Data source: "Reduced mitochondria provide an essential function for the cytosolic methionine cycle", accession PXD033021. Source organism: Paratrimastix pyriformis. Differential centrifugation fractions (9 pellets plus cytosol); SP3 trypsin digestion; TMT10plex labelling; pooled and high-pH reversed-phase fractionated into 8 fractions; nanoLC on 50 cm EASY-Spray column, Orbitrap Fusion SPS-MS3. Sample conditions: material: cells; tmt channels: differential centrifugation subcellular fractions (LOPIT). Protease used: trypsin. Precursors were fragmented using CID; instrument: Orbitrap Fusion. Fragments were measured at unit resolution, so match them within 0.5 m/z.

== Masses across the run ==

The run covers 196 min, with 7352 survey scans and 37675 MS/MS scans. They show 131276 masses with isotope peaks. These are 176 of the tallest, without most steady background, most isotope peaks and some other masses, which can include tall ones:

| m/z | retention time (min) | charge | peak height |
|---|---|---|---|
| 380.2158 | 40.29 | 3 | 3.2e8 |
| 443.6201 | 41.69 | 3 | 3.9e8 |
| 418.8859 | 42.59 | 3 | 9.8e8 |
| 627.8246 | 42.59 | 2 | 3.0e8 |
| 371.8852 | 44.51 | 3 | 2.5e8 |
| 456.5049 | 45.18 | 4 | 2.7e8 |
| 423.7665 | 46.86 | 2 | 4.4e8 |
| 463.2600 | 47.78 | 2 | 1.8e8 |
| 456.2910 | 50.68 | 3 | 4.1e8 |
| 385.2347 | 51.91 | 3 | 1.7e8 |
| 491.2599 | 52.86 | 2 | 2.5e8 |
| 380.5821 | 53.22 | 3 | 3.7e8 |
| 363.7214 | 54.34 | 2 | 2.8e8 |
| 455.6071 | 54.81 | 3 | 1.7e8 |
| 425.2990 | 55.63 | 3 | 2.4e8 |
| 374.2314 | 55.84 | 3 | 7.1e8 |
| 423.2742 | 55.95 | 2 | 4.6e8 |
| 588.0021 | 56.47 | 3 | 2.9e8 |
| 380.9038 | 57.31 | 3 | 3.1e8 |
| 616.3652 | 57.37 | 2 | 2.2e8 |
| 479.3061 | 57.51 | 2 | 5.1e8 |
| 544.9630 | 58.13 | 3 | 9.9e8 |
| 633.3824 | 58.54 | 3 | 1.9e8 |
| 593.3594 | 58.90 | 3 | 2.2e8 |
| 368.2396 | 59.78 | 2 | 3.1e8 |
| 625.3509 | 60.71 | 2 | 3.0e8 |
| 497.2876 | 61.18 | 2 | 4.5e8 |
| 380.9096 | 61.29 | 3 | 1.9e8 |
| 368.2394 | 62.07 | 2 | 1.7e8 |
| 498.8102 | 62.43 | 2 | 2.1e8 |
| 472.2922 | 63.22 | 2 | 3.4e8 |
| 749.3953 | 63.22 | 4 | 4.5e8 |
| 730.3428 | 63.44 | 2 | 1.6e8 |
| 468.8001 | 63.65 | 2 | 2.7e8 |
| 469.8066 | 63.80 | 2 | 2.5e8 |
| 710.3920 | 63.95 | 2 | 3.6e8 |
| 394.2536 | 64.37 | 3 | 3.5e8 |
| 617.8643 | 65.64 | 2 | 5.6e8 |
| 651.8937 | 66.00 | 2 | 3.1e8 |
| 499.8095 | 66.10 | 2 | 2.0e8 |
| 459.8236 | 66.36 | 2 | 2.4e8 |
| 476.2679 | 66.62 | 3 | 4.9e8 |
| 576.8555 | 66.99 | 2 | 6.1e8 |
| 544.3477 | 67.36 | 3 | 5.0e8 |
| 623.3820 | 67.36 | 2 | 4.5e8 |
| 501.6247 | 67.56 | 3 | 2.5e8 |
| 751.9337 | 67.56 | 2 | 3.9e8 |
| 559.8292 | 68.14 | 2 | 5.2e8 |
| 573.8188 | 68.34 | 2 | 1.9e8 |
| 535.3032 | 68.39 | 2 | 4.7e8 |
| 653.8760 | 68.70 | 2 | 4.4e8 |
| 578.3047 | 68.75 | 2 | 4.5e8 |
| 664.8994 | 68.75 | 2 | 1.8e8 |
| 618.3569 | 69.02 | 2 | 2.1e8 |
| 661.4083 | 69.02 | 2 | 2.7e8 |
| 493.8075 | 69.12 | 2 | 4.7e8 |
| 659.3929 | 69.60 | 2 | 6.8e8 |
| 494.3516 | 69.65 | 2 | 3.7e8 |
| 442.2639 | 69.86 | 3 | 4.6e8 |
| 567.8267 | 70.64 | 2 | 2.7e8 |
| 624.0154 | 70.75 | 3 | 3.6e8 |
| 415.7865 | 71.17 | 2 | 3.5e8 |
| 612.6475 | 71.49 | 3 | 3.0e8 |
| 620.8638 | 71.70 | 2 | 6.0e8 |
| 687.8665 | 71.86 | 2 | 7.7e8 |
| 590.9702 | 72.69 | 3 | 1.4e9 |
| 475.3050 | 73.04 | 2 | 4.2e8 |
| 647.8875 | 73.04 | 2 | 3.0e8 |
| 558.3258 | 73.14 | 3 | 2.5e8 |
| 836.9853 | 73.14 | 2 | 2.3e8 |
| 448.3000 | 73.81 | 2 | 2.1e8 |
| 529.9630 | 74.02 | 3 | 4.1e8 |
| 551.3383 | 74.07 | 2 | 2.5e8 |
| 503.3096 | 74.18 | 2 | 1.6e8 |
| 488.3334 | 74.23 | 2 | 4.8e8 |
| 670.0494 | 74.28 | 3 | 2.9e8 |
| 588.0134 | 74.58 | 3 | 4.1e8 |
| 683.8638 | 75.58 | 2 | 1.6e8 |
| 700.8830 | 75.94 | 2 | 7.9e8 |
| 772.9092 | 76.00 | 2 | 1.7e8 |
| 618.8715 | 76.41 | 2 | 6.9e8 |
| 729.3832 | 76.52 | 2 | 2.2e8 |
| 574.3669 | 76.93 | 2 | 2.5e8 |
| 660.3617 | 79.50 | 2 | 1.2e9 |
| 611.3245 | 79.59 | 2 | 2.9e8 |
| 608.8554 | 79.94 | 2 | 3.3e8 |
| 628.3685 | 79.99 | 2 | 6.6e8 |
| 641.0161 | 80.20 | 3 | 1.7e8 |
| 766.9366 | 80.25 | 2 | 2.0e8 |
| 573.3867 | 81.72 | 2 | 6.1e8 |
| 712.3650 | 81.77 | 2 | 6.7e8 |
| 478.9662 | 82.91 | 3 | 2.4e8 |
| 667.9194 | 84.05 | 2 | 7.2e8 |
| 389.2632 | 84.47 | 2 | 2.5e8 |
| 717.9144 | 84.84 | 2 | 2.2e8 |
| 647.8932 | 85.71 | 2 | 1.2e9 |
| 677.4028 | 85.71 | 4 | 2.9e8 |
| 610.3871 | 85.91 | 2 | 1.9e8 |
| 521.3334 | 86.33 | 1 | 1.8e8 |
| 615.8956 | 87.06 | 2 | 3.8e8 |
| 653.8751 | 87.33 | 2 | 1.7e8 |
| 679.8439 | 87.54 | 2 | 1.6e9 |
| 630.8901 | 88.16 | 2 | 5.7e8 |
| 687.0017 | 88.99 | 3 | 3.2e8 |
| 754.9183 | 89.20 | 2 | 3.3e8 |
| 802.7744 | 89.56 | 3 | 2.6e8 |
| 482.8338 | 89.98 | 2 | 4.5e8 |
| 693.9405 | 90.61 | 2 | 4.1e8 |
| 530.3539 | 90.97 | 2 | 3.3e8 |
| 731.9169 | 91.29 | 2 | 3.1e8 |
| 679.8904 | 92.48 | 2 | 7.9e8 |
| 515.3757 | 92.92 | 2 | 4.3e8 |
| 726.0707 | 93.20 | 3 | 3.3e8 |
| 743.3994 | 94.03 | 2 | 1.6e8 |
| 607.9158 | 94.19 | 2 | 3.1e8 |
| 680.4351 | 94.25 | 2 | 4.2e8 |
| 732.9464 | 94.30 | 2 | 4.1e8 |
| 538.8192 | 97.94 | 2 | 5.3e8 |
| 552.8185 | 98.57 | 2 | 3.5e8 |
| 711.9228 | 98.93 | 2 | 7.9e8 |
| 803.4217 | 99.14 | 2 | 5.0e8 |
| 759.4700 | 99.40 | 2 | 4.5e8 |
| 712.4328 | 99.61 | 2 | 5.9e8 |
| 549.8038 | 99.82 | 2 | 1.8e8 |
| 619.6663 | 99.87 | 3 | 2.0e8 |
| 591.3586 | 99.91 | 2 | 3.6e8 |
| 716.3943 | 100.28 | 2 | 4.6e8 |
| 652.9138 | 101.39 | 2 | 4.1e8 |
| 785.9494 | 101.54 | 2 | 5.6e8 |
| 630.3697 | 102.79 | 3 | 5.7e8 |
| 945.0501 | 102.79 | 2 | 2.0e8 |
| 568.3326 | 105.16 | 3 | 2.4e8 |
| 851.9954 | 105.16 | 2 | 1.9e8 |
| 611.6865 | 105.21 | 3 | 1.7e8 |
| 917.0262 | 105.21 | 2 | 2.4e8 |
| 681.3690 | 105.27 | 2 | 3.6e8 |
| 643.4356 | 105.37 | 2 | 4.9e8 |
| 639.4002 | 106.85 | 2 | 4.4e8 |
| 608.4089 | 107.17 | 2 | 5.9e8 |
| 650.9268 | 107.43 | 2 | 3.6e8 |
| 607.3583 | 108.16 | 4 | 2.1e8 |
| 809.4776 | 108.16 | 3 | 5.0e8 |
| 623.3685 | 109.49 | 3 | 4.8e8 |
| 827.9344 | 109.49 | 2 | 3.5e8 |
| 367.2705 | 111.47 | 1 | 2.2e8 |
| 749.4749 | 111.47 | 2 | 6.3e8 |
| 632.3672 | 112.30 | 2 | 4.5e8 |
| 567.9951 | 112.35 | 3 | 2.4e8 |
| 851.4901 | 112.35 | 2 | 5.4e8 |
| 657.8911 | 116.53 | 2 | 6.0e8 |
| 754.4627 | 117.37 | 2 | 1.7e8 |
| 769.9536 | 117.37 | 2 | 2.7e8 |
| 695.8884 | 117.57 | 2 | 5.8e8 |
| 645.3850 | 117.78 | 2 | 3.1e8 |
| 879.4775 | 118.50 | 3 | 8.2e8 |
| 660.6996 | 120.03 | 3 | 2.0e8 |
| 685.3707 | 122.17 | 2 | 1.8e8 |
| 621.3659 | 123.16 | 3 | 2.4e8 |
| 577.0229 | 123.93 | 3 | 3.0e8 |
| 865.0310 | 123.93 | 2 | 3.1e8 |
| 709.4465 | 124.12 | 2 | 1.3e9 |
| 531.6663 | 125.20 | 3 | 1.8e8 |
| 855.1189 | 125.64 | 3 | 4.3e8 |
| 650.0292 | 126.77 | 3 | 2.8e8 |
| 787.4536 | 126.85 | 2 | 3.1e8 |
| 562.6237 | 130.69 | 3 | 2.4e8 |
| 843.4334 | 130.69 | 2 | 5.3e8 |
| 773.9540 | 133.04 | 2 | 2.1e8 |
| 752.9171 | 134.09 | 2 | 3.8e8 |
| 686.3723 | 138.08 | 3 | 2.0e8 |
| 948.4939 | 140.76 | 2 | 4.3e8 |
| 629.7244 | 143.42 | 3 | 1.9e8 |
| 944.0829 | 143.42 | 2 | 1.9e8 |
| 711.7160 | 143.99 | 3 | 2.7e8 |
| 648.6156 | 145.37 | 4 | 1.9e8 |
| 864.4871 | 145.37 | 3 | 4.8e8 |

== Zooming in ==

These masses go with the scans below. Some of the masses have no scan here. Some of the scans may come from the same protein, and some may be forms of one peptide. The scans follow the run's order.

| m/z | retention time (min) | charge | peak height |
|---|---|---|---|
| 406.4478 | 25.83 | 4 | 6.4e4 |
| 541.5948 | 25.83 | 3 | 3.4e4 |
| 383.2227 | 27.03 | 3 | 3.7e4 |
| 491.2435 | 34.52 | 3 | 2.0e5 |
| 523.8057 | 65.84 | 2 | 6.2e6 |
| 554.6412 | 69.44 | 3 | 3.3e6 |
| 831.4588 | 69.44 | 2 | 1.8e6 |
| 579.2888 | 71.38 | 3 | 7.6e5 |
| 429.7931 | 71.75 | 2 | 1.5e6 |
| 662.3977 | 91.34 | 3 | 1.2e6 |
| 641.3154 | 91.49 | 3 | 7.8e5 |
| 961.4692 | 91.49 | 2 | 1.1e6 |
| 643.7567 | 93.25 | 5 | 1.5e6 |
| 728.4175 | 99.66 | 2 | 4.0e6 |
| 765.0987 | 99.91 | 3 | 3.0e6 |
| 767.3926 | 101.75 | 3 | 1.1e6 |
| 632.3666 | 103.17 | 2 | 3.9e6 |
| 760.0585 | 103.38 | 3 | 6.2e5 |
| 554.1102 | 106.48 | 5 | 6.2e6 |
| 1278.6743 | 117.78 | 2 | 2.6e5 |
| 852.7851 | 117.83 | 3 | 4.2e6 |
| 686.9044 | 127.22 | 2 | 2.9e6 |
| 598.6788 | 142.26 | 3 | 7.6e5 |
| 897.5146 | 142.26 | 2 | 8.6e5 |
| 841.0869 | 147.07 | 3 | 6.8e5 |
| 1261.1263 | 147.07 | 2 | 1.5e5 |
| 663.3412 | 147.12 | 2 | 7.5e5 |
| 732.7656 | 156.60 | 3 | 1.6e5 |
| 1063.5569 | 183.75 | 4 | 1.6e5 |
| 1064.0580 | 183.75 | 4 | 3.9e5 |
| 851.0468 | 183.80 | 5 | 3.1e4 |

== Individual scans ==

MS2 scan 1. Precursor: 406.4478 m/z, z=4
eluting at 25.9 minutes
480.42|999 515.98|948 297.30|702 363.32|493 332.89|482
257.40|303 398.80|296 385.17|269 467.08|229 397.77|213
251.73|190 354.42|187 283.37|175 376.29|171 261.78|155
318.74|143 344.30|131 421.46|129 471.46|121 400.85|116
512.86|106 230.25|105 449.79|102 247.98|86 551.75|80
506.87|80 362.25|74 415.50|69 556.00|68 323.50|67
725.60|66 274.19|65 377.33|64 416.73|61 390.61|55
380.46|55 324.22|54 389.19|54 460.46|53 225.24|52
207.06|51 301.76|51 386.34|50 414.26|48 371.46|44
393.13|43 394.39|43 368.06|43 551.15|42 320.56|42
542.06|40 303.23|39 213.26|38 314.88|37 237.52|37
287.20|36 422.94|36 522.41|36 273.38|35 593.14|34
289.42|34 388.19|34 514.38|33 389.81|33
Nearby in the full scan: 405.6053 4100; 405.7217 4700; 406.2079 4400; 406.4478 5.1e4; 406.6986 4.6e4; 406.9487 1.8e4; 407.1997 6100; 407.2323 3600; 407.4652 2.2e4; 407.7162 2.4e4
Ions assigned:
y1 +K[TMT6plex] 376.29
y2 2+ +H 257.40
y4 2+ +PD 363.32
y5 2+ +A 398.80
y6 2+ +Y 480.42
y7 2+ +A 515.98
y8 2+ +A 551.75
y9 3+ +C[Carbamidomethyl] 421.46
y10 3+ +H 467.08
y11 3+ +H 512.86
b2 +SH 225.24
b3 +H 362.25
b4 2+ +C[Carbamidomethyl] 261.78
b5 +A 593.14
b5 2+ 297.30
b6 2+ +A 332.89
b8 2+ +YA 449.79
y6-H2O 2+ 471.46
y7 3+ or b3-H2O 344.30
Best hit: SHHC[Carbamidomethyl]AAYAPDHK[TMT6plex] (prob. 99%)
From: Uncharacterized protein (PAPYR_7772, A0ABQ8UHE5)

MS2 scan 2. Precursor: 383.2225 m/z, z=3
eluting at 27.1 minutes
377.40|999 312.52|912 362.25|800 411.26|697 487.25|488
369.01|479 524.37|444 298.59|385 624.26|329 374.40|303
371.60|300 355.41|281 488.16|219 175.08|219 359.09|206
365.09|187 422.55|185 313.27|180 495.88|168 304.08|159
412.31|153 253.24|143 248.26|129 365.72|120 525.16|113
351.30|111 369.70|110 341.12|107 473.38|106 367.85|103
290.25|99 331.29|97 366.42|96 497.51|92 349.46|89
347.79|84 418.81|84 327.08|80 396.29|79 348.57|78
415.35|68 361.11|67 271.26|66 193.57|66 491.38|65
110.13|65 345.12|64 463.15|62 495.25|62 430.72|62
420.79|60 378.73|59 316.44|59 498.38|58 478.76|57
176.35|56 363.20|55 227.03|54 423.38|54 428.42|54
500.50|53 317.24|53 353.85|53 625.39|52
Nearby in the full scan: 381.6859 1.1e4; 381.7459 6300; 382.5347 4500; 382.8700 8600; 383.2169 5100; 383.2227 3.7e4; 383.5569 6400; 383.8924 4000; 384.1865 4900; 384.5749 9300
Ions assigned:
y1 +R 175.08
y3 +VH 411.26
y4 +L 524.37
b1 +[TMT6plex]-E 359.09
b3 +QH 624.26
b4 2+ +L 369.01
b5 2+ +V 418.81
b3 2+ or y2 312.52
y5 2+ or a1 331.29
b2 or b6 2+ 487.25
precursor-H2O 3+ 377.40
immonium H 110.13
y3 13C 412.31
b3 13C 625.39
Best hit: [TMT6plex]-EQHLVHR (prob. 99%)
From: mitogen-activated protein kinase kinase (PAPYR_6804, A0ABQ8ULM3)

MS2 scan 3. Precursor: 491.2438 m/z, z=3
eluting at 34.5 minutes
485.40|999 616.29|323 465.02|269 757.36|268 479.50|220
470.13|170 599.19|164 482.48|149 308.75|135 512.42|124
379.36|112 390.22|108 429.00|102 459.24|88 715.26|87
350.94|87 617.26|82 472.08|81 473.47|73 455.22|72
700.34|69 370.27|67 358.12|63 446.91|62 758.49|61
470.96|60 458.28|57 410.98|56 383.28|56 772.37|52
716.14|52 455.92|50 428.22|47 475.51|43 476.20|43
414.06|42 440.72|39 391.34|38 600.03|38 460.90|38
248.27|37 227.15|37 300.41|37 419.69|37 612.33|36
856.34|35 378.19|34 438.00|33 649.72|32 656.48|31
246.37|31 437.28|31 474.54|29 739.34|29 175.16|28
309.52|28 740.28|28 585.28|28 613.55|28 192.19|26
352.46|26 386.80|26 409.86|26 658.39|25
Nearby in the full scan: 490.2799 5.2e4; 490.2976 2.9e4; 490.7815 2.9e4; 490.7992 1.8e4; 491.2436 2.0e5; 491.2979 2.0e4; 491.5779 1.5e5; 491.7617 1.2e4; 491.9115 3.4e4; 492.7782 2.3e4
Ions assigned:
y1 +R 175.16
y3 +HA 383.28
y4 +E 512.42
y5 +S 599.19
y6 +T 700.34
y6 2+ 350.94
y7 +G 757.36
y7 2+ 379.36
y8 +V 856.34
y8 2+ 429.00
b1 +[TMT6plex]-C[Carbamidomethyl] 390.22
b3 +PE 616.29
b3 2+ 308.75
b4 +V 715.26
b5 +G 772.37
a2 459.24
precursor-H2O 3+ 485.40
b1 13C 391.34
y5 13C 600.03
b3 13C 617.26
b4 13C 716.14
y7 13C 758.49
Best hit: [TMT6plex]-C[Carbamidomethyl]PEVGTSEHAR (prob. 99%)
From: Uncharacterized protein (PAPYR_7772, A0ABQ8UHE5)

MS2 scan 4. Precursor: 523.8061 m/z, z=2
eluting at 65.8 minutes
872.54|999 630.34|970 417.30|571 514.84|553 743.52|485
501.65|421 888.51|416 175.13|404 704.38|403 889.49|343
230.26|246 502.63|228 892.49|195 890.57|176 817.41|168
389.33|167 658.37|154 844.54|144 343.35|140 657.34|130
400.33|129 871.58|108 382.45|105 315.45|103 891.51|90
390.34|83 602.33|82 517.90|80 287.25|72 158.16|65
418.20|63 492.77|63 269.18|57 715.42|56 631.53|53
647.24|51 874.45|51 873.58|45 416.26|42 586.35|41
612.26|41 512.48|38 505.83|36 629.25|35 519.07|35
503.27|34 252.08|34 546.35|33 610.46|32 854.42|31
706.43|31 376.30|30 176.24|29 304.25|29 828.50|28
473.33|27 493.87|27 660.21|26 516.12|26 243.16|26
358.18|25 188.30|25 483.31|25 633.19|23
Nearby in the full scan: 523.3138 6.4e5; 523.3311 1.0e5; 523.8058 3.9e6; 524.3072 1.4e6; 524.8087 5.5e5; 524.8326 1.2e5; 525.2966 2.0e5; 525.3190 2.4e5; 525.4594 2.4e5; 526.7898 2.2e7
Ions assigned:
y1 +R 175.13
y2 +E 304.25
y3 +L 417.30
y4 +E 546.35
y6 +GT 704.38
b1 +[TMT6plex]-L 343.35
b2 +G 400.33
b4 +TE 630.34
b5 +L 743.52
b6 +E 872.54
y1-NH3 158.16
y2-NH3 287.25
b2-H2O 382.45
b3-H2O 483.31
a3 473.33
a6 844.54
a1 or y5-H2O 2+ 315.45
precursor-H2O 2+ 514.84
y3 13C 418.20
b4 13C 631.53
b6 13C 873.58
Best hit: [TMT6plex]-LGTELER (prob. 99%)
From: Uncharacterized protein (PAPYR_7772, A0ABQ8UHE5)

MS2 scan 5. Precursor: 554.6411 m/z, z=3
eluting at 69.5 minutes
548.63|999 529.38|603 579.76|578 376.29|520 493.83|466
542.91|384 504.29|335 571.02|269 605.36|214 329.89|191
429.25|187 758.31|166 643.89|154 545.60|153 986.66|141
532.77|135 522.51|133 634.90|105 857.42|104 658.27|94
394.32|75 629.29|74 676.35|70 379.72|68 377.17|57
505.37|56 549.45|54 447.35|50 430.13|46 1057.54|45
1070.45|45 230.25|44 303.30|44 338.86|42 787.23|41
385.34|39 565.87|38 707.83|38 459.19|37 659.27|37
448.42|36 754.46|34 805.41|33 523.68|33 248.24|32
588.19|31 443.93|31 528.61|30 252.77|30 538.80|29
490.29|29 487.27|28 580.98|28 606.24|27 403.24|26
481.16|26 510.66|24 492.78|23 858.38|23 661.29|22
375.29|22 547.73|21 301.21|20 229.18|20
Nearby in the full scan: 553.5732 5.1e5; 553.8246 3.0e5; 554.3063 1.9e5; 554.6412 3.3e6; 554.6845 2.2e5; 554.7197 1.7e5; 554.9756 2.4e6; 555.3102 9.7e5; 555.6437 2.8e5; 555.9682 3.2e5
Ions assigned:
y1 +K[TMT6plex] 376.29
y2 +Q 504.29
y3 +T 605.36
y4 +A 676.35
y5 +E 805.41
y5 2+ 403.24
b2 +[TMT6plex]-DN 459.19
b4 +AV 629.29
b5 +E 758.31
b5 2+ 379.72
b6 +V 857.42
b6 2+ 429.25
b7 +E 986.66
b7 2+ 493.83
b8 +A 1057.54
b8 2+ 529.38
b9 2+ +T 579.76
b10 2+ +Q 643.89
y2-NH3 487.27
b9-H2O 2+ 571.02
b10-H2O 2+ 634.90
precursor-H2O 3+ 548.63
y1 13C 377.17
y2 13C 505.37
y3 13C 606.24
b6 13C 858.38
Best hit: [TMT6plex]-DNAVEVEATQK[TMT6plex] (prob. 99%)
From: Uncharacterized protein (PAPYR_7772, A0ABQ8UHE5)

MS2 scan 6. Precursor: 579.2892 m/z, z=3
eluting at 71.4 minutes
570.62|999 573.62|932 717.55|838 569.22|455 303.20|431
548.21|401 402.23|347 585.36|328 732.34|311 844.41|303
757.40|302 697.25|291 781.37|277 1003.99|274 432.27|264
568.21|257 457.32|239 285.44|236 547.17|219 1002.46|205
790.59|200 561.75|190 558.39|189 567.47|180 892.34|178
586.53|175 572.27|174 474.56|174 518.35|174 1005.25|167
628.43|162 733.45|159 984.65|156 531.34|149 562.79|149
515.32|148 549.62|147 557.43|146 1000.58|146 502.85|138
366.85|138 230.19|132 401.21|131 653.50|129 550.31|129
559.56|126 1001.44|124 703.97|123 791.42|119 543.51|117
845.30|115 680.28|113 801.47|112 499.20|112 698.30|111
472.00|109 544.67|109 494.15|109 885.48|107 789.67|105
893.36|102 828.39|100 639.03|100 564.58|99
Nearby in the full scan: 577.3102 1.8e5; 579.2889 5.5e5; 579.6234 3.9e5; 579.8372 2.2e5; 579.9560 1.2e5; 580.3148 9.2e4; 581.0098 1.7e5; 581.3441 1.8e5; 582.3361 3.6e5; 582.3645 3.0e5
Ions assigned:
y2 +QR 303.20
y3 +E 432.27
y4 +H 569.22
y6 +FQ 844.41
y7 2+ +C[Carbamidomethyl] 502.85
b2 +[TMT6plex]-LN 457.32
b3 +Q 585.36
b4 +F 732.34
b5 +C[Carbamidomethyl] 892.34
b9 2+ 717.55
b10 2+ +Q 781.37
a3 557.43
y5 or y10 2+ 697.25
precursor-H2O 3+ 573.62
b4 13C 733.45
y6 13C 845.30
b5 13C 893.36
Best hit: [TMT6plex]-LNQFC[Carbamidomethyl]FQHEQR (prob. 99%)
From: Uncharacterized protein (PAPYR_7772, A0ABQ8UHE5)

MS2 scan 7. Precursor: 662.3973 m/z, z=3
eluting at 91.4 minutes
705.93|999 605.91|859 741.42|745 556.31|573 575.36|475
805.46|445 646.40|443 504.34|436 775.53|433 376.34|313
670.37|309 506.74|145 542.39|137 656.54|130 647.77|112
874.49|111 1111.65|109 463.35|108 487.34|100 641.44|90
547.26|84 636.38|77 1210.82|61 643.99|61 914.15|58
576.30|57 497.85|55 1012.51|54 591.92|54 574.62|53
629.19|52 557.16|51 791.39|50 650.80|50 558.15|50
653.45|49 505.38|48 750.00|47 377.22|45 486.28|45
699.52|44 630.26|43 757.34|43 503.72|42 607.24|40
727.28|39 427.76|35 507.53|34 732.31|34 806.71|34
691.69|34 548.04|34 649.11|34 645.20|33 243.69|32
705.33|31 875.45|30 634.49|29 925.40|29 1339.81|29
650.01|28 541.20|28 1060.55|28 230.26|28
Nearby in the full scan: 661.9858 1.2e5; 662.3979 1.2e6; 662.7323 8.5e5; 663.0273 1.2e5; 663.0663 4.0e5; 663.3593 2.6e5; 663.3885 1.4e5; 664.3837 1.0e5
Ions assigned:
y1 +K[TMT6plex] 376.34
y2 +Q 504.34
y3 +A 575.36
y4 +A 646.40
y5 +E 775.53
y6 +V 874.49
y8 +SV 1060.55
y10 2+ +PE 643.99
b4 699.52
b6 2+ +PE 463.35
b7 +S 1012.51
b7 2+ 506.74
b8 +V 1111.65
b8 2+ 556.31
b9 +V 1210.82
b9 2+ 605.91
b10 +E 1339.81
b10 2+ 670.37
b11 2+ +A 705.93
b12 2+ +A 741.42
b13 2+ +Q 805.46
y2-H2O 486.28
y5-H2O 757.34
b8-H2O 2+ 547.26
y7 2+ or y2-NH3 487.34
precursor-H2O 3+ 656.54
y1 13C 377.22
y2 13C 505.38
y3 13C 576.30
y6 13C 875.45
Best hit: [TMT6plex]-RLVTPESVVEAAQK[TMT6plex] (prob. 99%)
From: Uncharacterized protein (PAPYR_7772, A0ABQ8UHE5)

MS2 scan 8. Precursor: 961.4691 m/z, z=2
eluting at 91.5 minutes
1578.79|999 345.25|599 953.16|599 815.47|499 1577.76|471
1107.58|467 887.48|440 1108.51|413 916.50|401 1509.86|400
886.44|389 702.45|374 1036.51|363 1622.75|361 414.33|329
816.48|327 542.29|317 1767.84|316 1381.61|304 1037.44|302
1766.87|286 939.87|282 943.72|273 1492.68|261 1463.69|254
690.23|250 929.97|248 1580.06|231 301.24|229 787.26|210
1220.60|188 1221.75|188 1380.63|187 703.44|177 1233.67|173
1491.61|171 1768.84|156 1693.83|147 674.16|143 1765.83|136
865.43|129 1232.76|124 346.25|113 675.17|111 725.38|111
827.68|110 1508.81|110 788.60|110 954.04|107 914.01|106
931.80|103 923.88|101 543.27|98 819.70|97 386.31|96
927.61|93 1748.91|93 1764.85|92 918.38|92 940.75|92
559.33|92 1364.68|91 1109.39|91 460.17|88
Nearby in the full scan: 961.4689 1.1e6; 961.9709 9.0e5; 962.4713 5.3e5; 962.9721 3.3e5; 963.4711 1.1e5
Ions assigned:
y3 +LGR 345.25
y4 +D 460.17
y6 +TE 690.23
y9 +GC[Carbamidomethyl]E 1036.51
y10 +A 1107.58
y11 +I 1220.60
y12 +C[Carbamidomethyl] 1380.63
y13 +Q 1508.81
b1 +[TMT6plex]-A 301.24
b2 +I 414.33
b3 +Q 542.29
b4 +C[Carbamidomethyl] 702.45
b5 +I 815.47
b6 +A 886.44
b9 +GC[Carbamidomethyl]E 1232.76
b12 +TED 1577.76
y13-NH3 1491.61
a2 386.31
b3 13C 543.27
b4 13C 703.44
b5 13C 816.48
y9 13C 1037.44
y10 13C 1108.51
Best hit: [TMT6plex]-AIQC[Carbamidomethyl]IAGC[Carbamidomethyl]ETEDLGR (prob. 99%)
From: Chaperone DnaJ-domain superfamily protein (PAPYR_4884, A0ABQ8UNL9)

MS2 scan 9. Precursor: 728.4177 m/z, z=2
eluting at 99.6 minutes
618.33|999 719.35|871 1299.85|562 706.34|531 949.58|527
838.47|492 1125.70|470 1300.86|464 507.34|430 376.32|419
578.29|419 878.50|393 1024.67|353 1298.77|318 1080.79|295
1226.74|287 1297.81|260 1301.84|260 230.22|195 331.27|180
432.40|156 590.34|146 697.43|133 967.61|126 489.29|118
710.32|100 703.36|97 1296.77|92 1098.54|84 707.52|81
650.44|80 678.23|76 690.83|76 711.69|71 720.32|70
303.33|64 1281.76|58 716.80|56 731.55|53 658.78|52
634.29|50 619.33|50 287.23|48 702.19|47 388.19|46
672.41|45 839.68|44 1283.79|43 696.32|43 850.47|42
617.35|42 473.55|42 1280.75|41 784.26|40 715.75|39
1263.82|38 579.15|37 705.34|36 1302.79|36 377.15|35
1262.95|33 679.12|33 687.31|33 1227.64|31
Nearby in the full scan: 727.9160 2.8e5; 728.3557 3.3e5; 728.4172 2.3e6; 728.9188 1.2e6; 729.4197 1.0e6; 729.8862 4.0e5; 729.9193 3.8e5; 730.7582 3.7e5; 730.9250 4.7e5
Ions assigned:
y1 +K[TMT6plex] 376.32
y2 +M 507.34
y3 +A 578.29
y5 +IF 838.47
y6 +E 967.61
y7 +G 1024.67
y8 +T 1125.70
b1 +[TMT6plex]-T 331.27
b2 +T 432.40
b3 +G 489.29
b4 +E 618.33
b5 +I 731.55
b6 +F 878.50
b7 +A 949.58
b8 +M 1080.79
a1 303.33
a4 590.34
a5 703.36
precursor-H2O 2+ 719.35
y1 13C 377.15
y3 13C 579.15
b4 13C 619.33
Best hit: [TMT6plex]-TTGEIFAMK[TMT6plex] (prob. 99%)
From: mitogen-activated protein kinase kinase (PAPYR_6804, A0ABQ8ULM3)

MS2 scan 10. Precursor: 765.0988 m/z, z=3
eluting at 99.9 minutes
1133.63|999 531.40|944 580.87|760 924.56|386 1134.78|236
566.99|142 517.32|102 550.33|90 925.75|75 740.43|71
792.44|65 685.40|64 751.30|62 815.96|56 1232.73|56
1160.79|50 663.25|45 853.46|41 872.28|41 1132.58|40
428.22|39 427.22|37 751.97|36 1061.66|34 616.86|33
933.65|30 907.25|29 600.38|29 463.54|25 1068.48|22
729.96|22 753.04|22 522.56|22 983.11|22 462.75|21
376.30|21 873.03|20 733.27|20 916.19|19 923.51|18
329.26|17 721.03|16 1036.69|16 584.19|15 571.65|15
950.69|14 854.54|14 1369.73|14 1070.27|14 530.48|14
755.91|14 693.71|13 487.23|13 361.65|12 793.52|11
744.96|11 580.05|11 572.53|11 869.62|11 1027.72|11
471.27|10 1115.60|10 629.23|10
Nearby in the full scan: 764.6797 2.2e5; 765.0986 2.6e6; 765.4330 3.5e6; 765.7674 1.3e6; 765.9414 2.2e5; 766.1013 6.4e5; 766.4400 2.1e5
Ions assigned:
y1 +K[TMT6plex] 376.30
y3 +SS 550.33
y4 +I 663.25
y5 +E 792.44
y8 +PED 1133.63
y8 2+ 566.99
y9 +V 1232.73
y15 2+ 933.65
y16 2+ +V 983.11
b2 +[TMT6plex]-VV 428.22
b5 +PTN 740.43
b6 +L 853.46
b7 +A 924.56
b8 +H 1061.66
b8 2+ 531.40
b9 +V 1160.79
b9 2+ 580.87
b12 2+ +PED 751.30
b13 2+ +E 815.96
y5 13C 793.52
b6 13C 854.54
b7 13C 925.75
y8 13C 1134.78
Best hit: [TMT6plex]-VVPTNLAHVPEDEISSK[TMT6plex] (prob. 99%)
From: Uncharacterized protein (PAPYR_7772, A0ABQ8UHE5)

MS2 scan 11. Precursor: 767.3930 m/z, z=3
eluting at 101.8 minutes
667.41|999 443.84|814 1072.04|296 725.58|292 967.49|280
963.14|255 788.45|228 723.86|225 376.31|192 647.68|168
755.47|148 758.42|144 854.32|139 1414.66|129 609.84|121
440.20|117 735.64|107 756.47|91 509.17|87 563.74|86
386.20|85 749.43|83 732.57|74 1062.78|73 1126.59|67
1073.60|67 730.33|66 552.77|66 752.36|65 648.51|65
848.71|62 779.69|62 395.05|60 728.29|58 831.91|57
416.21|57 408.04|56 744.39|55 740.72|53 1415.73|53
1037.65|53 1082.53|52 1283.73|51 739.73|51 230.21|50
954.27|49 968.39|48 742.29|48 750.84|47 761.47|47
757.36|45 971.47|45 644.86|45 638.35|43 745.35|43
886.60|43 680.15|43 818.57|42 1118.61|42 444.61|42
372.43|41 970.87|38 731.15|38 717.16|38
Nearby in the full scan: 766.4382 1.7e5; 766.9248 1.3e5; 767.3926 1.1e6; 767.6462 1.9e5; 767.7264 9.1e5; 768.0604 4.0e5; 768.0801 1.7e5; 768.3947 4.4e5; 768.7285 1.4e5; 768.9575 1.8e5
Ions assigned:
y3 +NSR 376.31
y5 +FD 638.35
y6 +S 725.58
y7 +E 854.32
y8 +L 967.49
y9 +D 1082.53
y11 +SN 1283.73
y12 +M 1414.66
b3 2+ +[TMT6plex]-K[TMT6plex]LA 386.20
b4 +D 886.60
b4 2+ 443.84
b7 2+ +MSN 609.84
b8 2+ +D 667.41
b9 2+ +L 723.86
b10 2+ +E 788.45
b11 2+ +S 831.91
b13 2+ +FD 963.14
y8 13C 968.39
y12 13C 1415.73
Best hit: [TMT6plex]-K[TMT6plex]LADMSNDLESFDNSR (prob. 99%)
From: Uncharacterized protein (PAPYR_7772, A0ABQ8UHE5)

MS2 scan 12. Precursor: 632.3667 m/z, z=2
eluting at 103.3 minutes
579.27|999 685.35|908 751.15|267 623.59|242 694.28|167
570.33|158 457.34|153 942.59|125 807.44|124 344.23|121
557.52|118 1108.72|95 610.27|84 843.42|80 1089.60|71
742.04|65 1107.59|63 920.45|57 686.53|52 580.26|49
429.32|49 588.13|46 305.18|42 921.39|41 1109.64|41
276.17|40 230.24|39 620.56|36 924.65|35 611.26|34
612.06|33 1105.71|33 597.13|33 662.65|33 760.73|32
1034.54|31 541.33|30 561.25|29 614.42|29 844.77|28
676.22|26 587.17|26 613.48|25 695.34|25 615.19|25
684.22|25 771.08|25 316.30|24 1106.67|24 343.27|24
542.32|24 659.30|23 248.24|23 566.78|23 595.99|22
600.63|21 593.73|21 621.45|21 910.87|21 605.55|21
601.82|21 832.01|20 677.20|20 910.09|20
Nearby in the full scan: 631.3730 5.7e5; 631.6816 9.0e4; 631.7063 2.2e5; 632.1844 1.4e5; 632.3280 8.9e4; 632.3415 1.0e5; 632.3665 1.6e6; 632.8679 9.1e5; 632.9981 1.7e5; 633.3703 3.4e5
Ions assigned: nothing assigned
Best hit: no peptide assigned

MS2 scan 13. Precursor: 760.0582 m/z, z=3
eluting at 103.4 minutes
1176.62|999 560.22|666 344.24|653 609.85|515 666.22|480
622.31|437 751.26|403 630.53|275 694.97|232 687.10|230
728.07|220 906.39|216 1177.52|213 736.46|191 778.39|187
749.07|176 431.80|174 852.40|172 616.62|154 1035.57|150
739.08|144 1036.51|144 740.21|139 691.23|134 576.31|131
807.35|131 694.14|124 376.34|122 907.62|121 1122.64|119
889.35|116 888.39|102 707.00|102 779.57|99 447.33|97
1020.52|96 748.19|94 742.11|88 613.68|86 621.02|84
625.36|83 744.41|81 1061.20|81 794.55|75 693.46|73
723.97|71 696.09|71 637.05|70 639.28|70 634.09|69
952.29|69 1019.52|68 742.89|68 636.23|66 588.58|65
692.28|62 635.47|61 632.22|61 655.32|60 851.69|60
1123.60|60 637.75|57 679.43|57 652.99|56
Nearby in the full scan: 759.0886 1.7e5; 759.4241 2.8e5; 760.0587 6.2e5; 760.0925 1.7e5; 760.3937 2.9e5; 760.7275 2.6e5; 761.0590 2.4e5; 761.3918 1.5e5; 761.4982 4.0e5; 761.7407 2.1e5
Ions assigned:
y1 +K[TMT6plex] 376.34
y2 +A 447.33
y3 +E 576.31
y4 +D 691.23
y5 +S 778.39
y6 +Q 906.39
y7 +L 1019.52
y9 2+ +SH 622.31
y11 2+ +ID 736.46
b5 807.35
b7 +ID 1035.57
b8 +S 1122.64
b9 2+ +H 630.53
b10 2+ +L 687.10
b11 2+ +Q 751.26
b12 2+ +S 794.55
b13 2+ +D 852.40
y6-H2O 888.39
y5 13C 779.57
b8 13C 1123.60
Best hit: [TMT6plex]-FSVEDIDSHLQSDEAK[TMT6plex] (prob. 99%)
From: Chaperone DnaJ-domain superfamily protein (PAPYR_4884, A0ABQ8UNL9)

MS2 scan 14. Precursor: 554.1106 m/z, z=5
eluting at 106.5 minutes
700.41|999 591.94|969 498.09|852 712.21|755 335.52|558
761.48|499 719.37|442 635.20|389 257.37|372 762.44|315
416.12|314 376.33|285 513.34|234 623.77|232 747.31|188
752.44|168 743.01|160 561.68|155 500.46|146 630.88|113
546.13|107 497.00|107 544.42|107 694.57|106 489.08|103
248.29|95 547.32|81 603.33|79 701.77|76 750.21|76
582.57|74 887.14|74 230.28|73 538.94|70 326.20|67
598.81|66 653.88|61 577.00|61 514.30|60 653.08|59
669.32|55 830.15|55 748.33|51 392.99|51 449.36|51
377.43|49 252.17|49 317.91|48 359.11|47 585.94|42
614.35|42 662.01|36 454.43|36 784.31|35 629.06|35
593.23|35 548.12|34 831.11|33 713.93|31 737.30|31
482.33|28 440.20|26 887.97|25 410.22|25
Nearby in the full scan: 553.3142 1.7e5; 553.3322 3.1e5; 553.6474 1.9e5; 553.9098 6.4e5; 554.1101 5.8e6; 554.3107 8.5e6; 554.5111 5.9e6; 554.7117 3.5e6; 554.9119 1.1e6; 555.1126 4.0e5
Ions assigned: nothing assigned
Best hit: unknown

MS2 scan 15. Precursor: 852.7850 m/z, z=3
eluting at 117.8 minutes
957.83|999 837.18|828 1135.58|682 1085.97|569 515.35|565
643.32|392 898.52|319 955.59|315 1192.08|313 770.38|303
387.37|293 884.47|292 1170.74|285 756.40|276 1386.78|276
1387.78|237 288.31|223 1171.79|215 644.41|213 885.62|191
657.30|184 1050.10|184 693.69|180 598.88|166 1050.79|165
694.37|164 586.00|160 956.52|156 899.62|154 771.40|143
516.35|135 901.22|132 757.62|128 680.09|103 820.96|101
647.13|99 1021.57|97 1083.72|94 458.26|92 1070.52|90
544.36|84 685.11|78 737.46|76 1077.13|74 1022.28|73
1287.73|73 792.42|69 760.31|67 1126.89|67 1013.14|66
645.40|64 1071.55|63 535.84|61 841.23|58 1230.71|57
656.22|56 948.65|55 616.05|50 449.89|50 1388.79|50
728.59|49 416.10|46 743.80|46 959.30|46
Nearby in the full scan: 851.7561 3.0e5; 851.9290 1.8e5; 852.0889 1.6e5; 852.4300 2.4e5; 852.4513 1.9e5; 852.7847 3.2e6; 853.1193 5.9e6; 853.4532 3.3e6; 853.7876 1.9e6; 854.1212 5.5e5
Ions assigned:
y2 +LR 288.31
y3 +V 387.37
y4 +A 458.26
y5 +G 515.35
y6 +Q 643.32
y7 +L 756.40
y8 +Q 884.47
y10 +QA 1083.72
y11 +S 1170.74
y11 2+ 586.00
y14 2+ +C[Carbamidomethyl]GV 743.80
b2 +[TMT6plex]-AD 416.10
b3 +Q 544.36
b4 +L 657.30
b5 +L 770.38
b6 +Q 898.52
b8 +GD 1070.52
b9 +C[Carbamidomethyl] 1230.71
b10 +G 1287.73
b11 +V 1386.78
b11 2+ 693.69
b12 2+ +S 737.46
b14 2+ +QA 837.18
b15 2+ +Q 901.22
b16 2+ +L 957.83
b17 2+ +Q 1021.57
b18 2+ +G 1050.10
b19 2+ +A 1085.97
b21 2+ +VL 1192.08
y16-H2O 2+ 820.96
b11-H2O 2+ 685.11
b12-H2O 2+ 728.59
b16-H2O 2+ 948.65
y9 or b7 955.59
y6 13C 644.41
b5 13C 771.40
y8 13C 885.62
b6 13C 899.62
b8 13C 1071.55
y11 13C 1171.79
b11 13C 1387.78
Best hit: [TMT6plex]-ADQLLQGDC[Carbamidomethyl]GVSQAQLQGAVLR (prob. 99%)
From: Uncharacterized protein (PAPYR_7772, A0ABQ8UHE5)

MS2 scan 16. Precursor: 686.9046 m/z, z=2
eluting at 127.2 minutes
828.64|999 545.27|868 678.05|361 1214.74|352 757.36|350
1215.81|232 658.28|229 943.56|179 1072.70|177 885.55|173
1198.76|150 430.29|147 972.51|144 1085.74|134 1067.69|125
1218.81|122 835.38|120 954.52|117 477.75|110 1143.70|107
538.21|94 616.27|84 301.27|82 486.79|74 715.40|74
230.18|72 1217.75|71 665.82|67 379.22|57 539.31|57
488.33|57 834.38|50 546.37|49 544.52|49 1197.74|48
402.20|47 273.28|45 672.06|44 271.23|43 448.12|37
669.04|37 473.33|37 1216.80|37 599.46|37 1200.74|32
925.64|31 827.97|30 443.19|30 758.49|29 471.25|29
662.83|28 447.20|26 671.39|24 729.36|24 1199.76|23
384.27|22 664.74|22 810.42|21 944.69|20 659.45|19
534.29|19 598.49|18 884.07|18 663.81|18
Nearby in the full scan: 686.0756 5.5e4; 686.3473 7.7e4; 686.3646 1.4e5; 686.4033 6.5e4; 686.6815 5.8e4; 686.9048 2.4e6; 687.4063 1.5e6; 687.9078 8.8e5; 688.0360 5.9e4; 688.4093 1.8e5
Ions assigned:
y4 488.33
y5 +Q 616.27
y6 +V 715.40
y7 +L 828.64
y8 +D 943.56
y9 +E 1072.70
b1 +[TMT6plex]-A 301.27
b2 +E 430.29
b3 +D 545.27
b4 +L 658.28
b5 +V 757.36
b6 +Q 885.55
b7 +S 972.51
b8 +L 1085.74
b9 +L 1198.76
y2-NH3 271.23
y3-NH3 384.27
y4-NH3 471.25
y5-H2O 598.49
y5-NH3 599.46
y7-H2O 810.42
y8-H2O 925.64
b7-H2O 954.52
b8-H2O 1067.69
a1 273.28
a2 402.20
precursor-H2O 2+ 678.05
b3 13C 546.37
b4 13C 659.45
b5 13C 758.49
y8 13C 944.69
b9 13C 1199.76
Best hit: [TMT6plex]-AEDLVQSLLR (prob. 99%)
From: Uncharacterized protein (PAPYR_7772, A0ABQ8UHE5)

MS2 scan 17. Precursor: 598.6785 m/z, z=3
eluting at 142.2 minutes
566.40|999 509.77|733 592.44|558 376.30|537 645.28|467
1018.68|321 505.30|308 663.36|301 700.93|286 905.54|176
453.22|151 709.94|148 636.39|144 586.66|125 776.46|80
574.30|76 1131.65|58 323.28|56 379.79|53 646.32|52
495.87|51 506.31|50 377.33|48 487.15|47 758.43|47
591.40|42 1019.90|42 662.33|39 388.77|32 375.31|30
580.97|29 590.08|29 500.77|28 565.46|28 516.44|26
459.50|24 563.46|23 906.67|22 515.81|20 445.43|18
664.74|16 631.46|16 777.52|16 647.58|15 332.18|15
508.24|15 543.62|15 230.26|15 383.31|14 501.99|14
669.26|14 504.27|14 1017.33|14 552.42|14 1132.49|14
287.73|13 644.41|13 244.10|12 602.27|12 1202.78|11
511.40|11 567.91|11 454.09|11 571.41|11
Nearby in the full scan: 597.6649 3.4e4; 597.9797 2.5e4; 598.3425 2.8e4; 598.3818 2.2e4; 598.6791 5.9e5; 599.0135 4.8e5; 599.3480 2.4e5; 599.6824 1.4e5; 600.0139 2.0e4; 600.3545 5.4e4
Ions assigned:
y1 +K[TMT6plex] 376.30
y2 +E 505.30
y3 +S 592.44
y4 +A 663.36
y7 +ELL 1018.68
b2 +[TMT6plex]-FW 563.46
b3 +V 662.33
b5 +NE 905.54
b5 2+ 453.22
b7 +LL 1131.65
b7 2+ 566.40
b9 2+ +AS 645.28
y3-H2O 574.30
b9-H2O 2+ 636.39
b6 2+ or y7 2+ 509.77
b4 or y5 776.46
y2 13C 506.31
b5 13C 906.67
b7 13C 1132.49
Best hit: [TMT6plex]-FWVNELLASEK[TMT6plex] (prob. 99%)
From: Ras-related protein Rab-24 (PAPYR_10493, A0ABQ8U8H4)

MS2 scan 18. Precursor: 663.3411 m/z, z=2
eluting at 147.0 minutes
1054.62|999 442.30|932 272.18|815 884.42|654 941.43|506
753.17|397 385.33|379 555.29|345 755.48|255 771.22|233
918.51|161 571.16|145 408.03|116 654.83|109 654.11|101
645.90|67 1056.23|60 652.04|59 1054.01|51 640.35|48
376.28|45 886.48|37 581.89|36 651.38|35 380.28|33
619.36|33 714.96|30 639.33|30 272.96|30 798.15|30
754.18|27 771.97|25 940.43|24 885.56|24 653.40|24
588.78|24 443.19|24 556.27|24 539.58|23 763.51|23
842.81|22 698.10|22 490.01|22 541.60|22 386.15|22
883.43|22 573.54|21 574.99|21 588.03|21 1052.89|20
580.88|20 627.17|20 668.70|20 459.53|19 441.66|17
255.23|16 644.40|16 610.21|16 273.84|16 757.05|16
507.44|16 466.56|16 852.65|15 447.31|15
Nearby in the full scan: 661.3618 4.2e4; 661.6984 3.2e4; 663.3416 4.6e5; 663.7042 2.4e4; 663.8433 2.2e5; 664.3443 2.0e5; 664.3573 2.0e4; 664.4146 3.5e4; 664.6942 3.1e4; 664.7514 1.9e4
Ions assigned:
y2 +PR 272.18
y3 +I 385.33
y4 +G 442.30
y5 +L 555.29
y7 +SI 755.48
y8 +Y 918.51
b3 +[Acetyl]-SDY 408.03
b4 +Y 571.16
b6 +SI 771.22
b7 +L 884.42
b8 +G 941.43
b9 +I 1054.62
y6-NH3 651.38
b5-H2O 640.35
b6-H2O 753.17
a3 380.28
precursor-H2O 2+ 654.11
y3 13C 386.15
y4 13C 443.19
y5 13C 556.27
b6-H2O 13C 754.18
b7 13C 885.56
Best hit: [Acetyl]-SDYYSILGIPR (prob. 99%)
From: Chaperone DnaJ-domain superfamily protein (PAPYR_4884, A0ABQ8UNL9)

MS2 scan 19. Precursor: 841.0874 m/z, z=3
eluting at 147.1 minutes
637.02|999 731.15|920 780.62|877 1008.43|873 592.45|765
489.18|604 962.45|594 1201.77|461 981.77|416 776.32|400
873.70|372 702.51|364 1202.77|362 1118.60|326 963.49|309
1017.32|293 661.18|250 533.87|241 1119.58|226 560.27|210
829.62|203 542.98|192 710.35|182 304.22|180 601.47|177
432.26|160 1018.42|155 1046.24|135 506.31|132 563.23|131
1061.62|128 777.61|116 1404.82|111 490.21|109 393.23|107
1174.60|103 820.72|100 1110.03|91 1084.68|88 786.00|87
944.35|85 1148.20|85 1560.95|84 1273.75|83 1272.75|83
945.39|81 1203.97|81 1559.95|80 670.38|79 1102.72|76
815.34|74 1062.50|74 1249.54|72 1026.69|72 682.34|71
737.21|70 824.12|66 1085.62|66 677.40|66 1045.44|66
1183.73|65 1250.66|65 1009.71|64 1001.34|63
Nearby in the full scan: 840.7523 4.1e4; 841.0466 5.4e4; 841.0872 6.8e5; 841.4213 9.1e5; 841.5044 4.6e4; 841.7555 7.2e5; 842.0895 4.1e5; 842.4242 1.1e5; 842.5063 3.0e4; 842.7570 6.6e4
Ions assigned:
y2 +ER 304.22
y3 +Q 432.26
y4 +G 489.18
y5 +A 560.27
y7 +DT 776.32
y8 +W 962.45
y9 +V 1061.62
y10 +G 1118.60
y11 +M 1249.54
y13 2+ +VA 710.35
b4 670.38
b5 2+ +D 393.23
b7 +DT 1001.34
b8 +T 1102.72
b9 +V 1201.77
b9 2+ 601.47
b10 +A 1272.75
b10 2+ 637.02
b11 2+ +M 702.51
b12 2+ +G 731.15
b13 +V 1559.95
b13 2+ 780.62
b14 2+ +W 873.70
b16 2+ +DT 981.77
b17 2+ +A 1017.32
b18 2+ +G 1045.44
b19 2+ +Q 1110.03
y8-H2O 944.35
b8-H2O 1084.68
b9-H2O 1183.73
y6 or y12 2+ 661.18
y4 13C 490.21
y8 13C 963.49
y9 13C 1062.50
b8-H2O 13C 1085.62
y10 13C 1119.58
b9 13C 1202.77
y11 13C 1250.66
b10 13C 1273.75
b13 13C 1560.95
Best hit: [TMT6plex]-DLVIDDTTVAMGVWDTAGQER (prob. 99%)
From: Ras-related protein Rab-24 (PAPYR_10493, A0ABQ8U8H4)

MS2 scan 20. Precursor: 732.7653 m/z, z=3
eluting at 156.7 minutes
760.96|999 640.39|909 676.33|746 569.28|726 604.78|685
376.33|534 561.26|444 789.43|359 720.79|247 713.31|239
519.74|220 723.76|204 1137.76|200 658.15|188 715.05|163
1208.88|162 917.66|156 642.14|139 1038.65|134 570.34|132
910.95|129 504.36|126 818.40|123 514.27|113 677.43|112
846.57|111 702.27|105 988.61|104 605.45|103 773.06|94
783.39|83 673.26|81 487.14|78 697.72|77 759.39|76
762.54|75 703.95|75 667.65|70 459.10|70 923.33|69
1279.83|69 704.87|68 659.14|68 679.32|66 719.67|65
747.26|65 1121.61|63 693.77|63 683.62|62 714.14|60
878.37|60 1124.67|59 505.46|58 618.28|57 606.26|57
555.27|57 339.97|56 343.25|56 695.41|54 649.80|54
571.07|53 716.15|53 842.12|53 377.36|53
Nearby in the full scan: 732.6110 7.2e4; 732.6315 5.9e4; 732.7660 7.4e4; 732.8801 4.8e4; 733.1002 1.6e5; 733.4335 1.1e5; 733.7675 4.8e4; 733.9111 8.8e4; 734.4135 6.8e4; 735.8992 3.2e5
Ions assigned:
y1 +K[TMT6plex] 376.33
y2 +Q 504.36
y3 +G 561.26
y4 +D 676.33
y5 +L 789.43
y6 +Q 917.66
y7 +A 988.61
b1 +[TMT6plex]-L 343.25
b4 +LWA 713.31
b7 +PEV 1038.65
b8 +V 1137.76
b8 2+ 569.28
b9 +A 1208.88
b9 2+ 604.78
b10 +A 1279.83
b10 2+ 640.39
b12 2+ +QL 760.96
b13 2+ +D 818.40
b15 2+ +GQ 910.95
y1 13C 377.36
y4 13C 677.43
b4 13C 714.14
Best hit: [TMT6plex]-LLWAPEVVAAQLDGQK[TMT6plex] (prob. 99%)
From: Uncharacterized protein (PAPYR_11819, A0ABQ8U5G5)

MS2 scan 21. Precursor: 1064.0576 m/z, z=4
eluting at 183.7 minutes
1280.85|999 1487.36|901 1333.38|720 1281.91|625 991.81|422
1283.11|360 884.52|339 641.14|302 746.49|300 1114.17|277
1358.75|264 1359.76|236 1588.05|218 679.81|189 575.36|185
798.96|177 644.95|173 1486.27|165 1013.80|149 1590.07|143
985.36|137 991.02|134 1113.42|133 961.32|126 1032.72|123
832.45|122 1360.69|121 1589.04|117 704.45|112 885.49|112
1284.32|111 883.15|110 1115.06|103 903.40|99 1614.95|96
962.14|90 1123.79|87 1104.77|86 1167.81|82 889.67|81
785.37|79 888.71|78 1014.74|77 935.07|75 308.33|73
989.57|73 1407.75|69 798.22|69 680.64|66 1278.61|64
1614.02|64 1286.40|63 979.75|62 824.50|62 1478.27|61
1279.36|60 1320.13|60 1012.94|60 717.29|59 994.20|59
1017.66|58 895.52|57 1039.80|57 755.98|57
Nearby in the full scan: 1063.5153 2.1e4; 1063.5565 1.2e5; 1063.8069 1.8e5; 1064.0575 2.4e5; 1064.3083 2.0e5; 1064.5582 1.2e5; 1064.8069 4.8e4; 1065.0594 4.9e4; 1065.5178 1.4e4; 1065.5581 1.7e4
Ions assigned:
y6 832.45
y7 +A 903.40
y8 +E 1032.72
y12 1358.75
y12 2+ 679.81
y15 2+ +TTS 824.50
y21 2+ 1113.42
y28 2+ 1486.27
b6 884.52
b9 +PSV 1167.81
b10 +I 1280.85
b10 2+ 641.14
b13 +PPL 1588.05
b17 2+ 1013.80
y21-H2O 2+ 1104.77
b10 13C 1281.91
y12 13C 1359.76
b13 13C 1589.04
Best hit: [TMT6plex]-LGQWAVPSVIPPLPPMLPPPGETTTSPASAEADNWELR as its M+2 isotope (prob. 90%)
From: Uncharacterized protein (PAPYR_7772, A0ABQ8UHE5)

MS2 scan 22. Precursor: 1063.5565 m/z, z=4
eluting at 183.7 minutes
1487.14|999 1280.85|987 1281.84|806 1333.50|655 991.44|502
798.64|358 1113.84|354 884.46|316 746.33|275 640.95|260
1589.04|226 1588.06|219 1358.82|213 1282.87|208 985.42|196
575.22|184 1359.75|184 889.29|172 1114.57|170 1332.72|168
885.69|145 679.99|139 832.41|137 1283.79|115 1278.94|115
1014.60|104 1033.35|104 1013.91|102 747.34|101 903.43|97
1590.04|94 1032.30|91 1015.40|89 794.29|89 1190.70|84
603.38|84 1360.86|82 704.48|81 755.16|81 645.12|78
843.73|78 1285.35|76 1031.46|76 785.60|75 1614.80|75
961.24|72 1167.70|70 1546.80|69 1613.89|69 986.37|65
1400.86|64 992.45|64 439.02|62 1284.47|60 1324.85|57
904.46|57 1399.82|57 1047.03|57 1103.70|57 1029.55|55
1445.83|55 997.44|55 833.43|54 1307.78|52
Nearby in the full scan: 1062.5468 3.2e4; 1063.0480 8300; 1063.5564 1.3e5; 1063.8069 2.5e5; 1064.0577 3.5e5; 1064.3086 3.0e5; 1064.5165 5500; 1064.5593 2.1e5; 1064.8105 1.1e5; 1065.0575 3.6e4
Ions assigned:
y4 603.38
y6 +DN 832.41
y7 +A 903.43
y8 +E 1032.30
y9 +A 1103.70
y10 +S 1190.70
y12 +PA 1358.82
y12 2+ 679.99
y13 +S 1445.83
y14 +T 1546.80
y21 2+ 1113.84
y24 2+ +PML 1284.47
y25 2+ +P 1332.72
b5 785.60
b6 +V 884.46
b9 +PSV 1167.70
b10 +I 1280.85
b10 2+ 640.95
b13 +PPL 1588.06
b17 2+ 1013.91
y8-H2O 1014.60
b27-H2O 2+ 1487.14
y6 13C 833.43
y7 13C 904.46
b10 13C 1281.84
y12 13C 1359.75
b13 13C 1589.04
Best hit: [TMT6plex]-LGQWAVPSVIPPLPPMLPPPGETTTSPASAEADNWELR (prob. 90%)
From: Uncharacterized protein (PAPYR_7772, A0ABQ8UHE5)

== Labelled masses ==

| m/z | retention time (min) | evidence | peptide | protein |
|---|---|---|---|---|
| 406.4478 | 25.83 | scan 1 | SHHC[Carbamidomethyl]AAYAPDHK[TMT6plex] | Uncharacterized protein (A0ABQ8UHE5) |
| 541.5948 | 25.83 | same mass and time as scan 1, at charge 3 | SHHC[Carbamidomethyl]AAYAPDHK[TMT6plex] | Uncharacterized protein (A0ABQ8UHE5) |
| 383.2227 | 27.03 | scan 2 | [TMT6plex]-EQHLVHR | mitogen-activated protein kinase kinase (A0ABQ8ULM3) |
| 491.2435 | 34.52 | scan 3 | [TMT6plex]-C[Carbamidomethyl]PEVGTSEHAR | Uncharacterized protein (A0ABQ8UHE5) |
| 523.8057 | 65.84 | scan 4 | [TMT6plex]-LGTELER | Uncharacterized protein (A0ABQ8UHE5) |
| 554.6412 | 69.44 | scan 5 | [TMT6plex]-DNAVEVEATQK[TMT6plex] | Uncharacterized protein (A0ABQ8UHE5) |
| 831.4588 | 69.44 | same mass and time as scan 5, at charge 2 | [TMT6plex]-DNAVEVEATQK[TMT6plex] | Uncharacterized protein (A0ABQ8UHE5) |
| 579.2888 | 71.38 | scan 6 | [TMT6plex]-LNQFC[Carbamidomethyl]FQHEQR | Uncharacterized protein (A0ABQ8UHE5) |
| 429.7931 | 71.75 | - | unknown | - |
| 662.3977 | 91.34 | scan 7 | [TMT6plex]-RLVTPESVVEAAQK[TMT6plex] | Uncharacterized protein (A0ABQ8UHE5) |
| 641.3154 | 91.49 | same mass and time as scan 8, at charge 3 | [TMT6plex]-AIQC[Carbamidomethyl]IAGC[Carbamidomethyl]ETEDLGR | Chaperone DnaJ-domain superfamily protein (A0ABQ8UNL9) |
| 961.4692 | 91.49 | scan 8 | [TMT6plex]-AIQC[Carbamidomethyl]IAGC[Carbamidomethyl]ETEDLGR | Chaperone DnaJ-domain superfamily protein (A0ABQ8UNL9) |
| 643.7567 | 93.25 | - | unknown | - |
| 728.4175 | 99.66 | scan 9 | [TMT6plex]-TTGEIFAMK[TMT6plex] | mitogen-activated protein kinase kinase (A0ABQ8ULM3) |
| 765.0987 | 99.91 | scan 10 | [TMT6plex]-VVPTNLAHVPEDEISSK[TMT6plex] | Uncharacterized protein (A0ABQ8UHE5) |
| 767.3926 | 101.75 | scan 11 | [TMT6plex]-K[TMT6plex]LADMSNDLESFDNSR | Uncharacterized protein (A0ABQ8UHE5) |
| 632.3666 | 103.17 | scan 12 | unknown | - |
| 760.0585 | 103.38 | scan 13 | [TMT6plex]-FSVEDIDSHLQSDEAK[TMT6plex] | Chaperone DnaJ-domain superfamily protein (A0ABQ8UNL9) |
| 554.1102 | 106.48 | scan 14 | unknown | - |
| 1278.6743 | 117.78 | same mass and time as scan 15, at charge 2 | [TMT6plex]-ADQLLQGDC[Carbamidomethyl]GVSQAQLQGAVLR | Uncharacterized protein (A0ABQ8UHE5) |
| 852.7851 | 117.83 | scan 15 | [TMT6plex]-ADQLLQGDC[Carbamidomethyl]GVSQAQLQGAVLR | Uncharacterized protein (A0ABQ8UHE5) |
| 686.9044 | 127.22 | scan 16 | [TMT6plex]-AEDLVQSLLR | Uncharacterized protein (A0ABQ8UHE5) |
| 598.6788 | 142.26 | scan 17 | [TMT6plex]-FWVNELLASEK[TMT6plex] | Ras-related protein Rab-24 (A0ABQ8U8H4) |
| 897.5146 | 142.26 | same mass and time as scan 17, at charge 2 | [TMT6plex]-FWVNELLASEK[TMT6plex] | Ras-related protein Rab-24 (A0ABQ8U8H4) |
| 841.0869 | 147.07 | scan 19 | [TMT6plex]-DLVIDDTTVAMGVWDTAGQER | Ras-related protein Rab-24 (A0ABQ8U8H4) |
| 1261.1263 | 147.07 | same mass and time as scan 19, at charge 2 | [TMT6plex]-DLVIDDTTVAMGVWDTAGQER | Ras-related protein Rab-24 (A0ABQ8U8H4) |
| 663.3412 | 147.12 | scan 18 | [Acetyl]-SDYYSILGIPR | Chaperone DnaJ-domain superfamily protein (A0ABQ8UNL9) |
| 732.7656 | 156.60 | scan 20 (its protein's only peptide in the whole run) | [TMT6plex]-LLWAPEVVAAQLDGQK[TMT6plex] | Uncharacterized protein (A0ABQ8U5G5) (rests on one peptide) |
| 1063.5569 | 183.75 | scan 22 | [TMT6plex]-LGQWAVPSVIPPLPPMLPPPGETTTSPASAEADNWELR | Uncharacterized protein (A0ABQ8UHE5) |
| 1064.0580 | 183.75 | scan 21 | [TMT6plex]-LGQWAVPSVIPPLPPMLPPPGETTTSPASAEADNWELR as its M+2 isotope | Uncharacterized protein (A0ABQ8UHE5) |
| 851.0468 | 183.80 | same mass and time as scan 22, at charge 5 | [TMT6plex]-LGQWAVPSVIPPLPPMLPPPGETTTSPASAEADNWELR | Uncharacterized protein (A0ABQ8UHE5) |

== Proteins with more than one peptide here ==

- Scans 1, 3, 4, 5, 6, 7, 10, 11, 15, 16, 21 and 22: 11 peptides of Uncharacterized protein (PAPYR_7772, A0ABQ8UHE5). These scans cover residues 165-175, 353-369, 638-649, 950-979, 985-1022, 1096-1105, 1313-1323, 1404-1414, 1465-1486 and 1508-1514 of its 1526 residues.
- Scans 2 and 9: 2 peptides of mitogen-activated protein kinase kinase (PAPYR_6804, A0ABQ8ULM3). These scans cover residues 970-978 and 1063-1069 of its 1323 residues.
- Scans 8, 13 and 18: 3 peptides of Chaperone DnaJ-domain superfamily protein (PAPYR_4884, A0ABQ8UNL9). These scans cover residues 2-12, 97-112 and 133-147 of its 350 residues.
- Scans 17 and 19: 2 peptides of Ras-related protein Rab-24 (PAPYR_10493, A0ABQ8U8H4). These scans cover residues 85-105 and 137-147 of its 238 residues.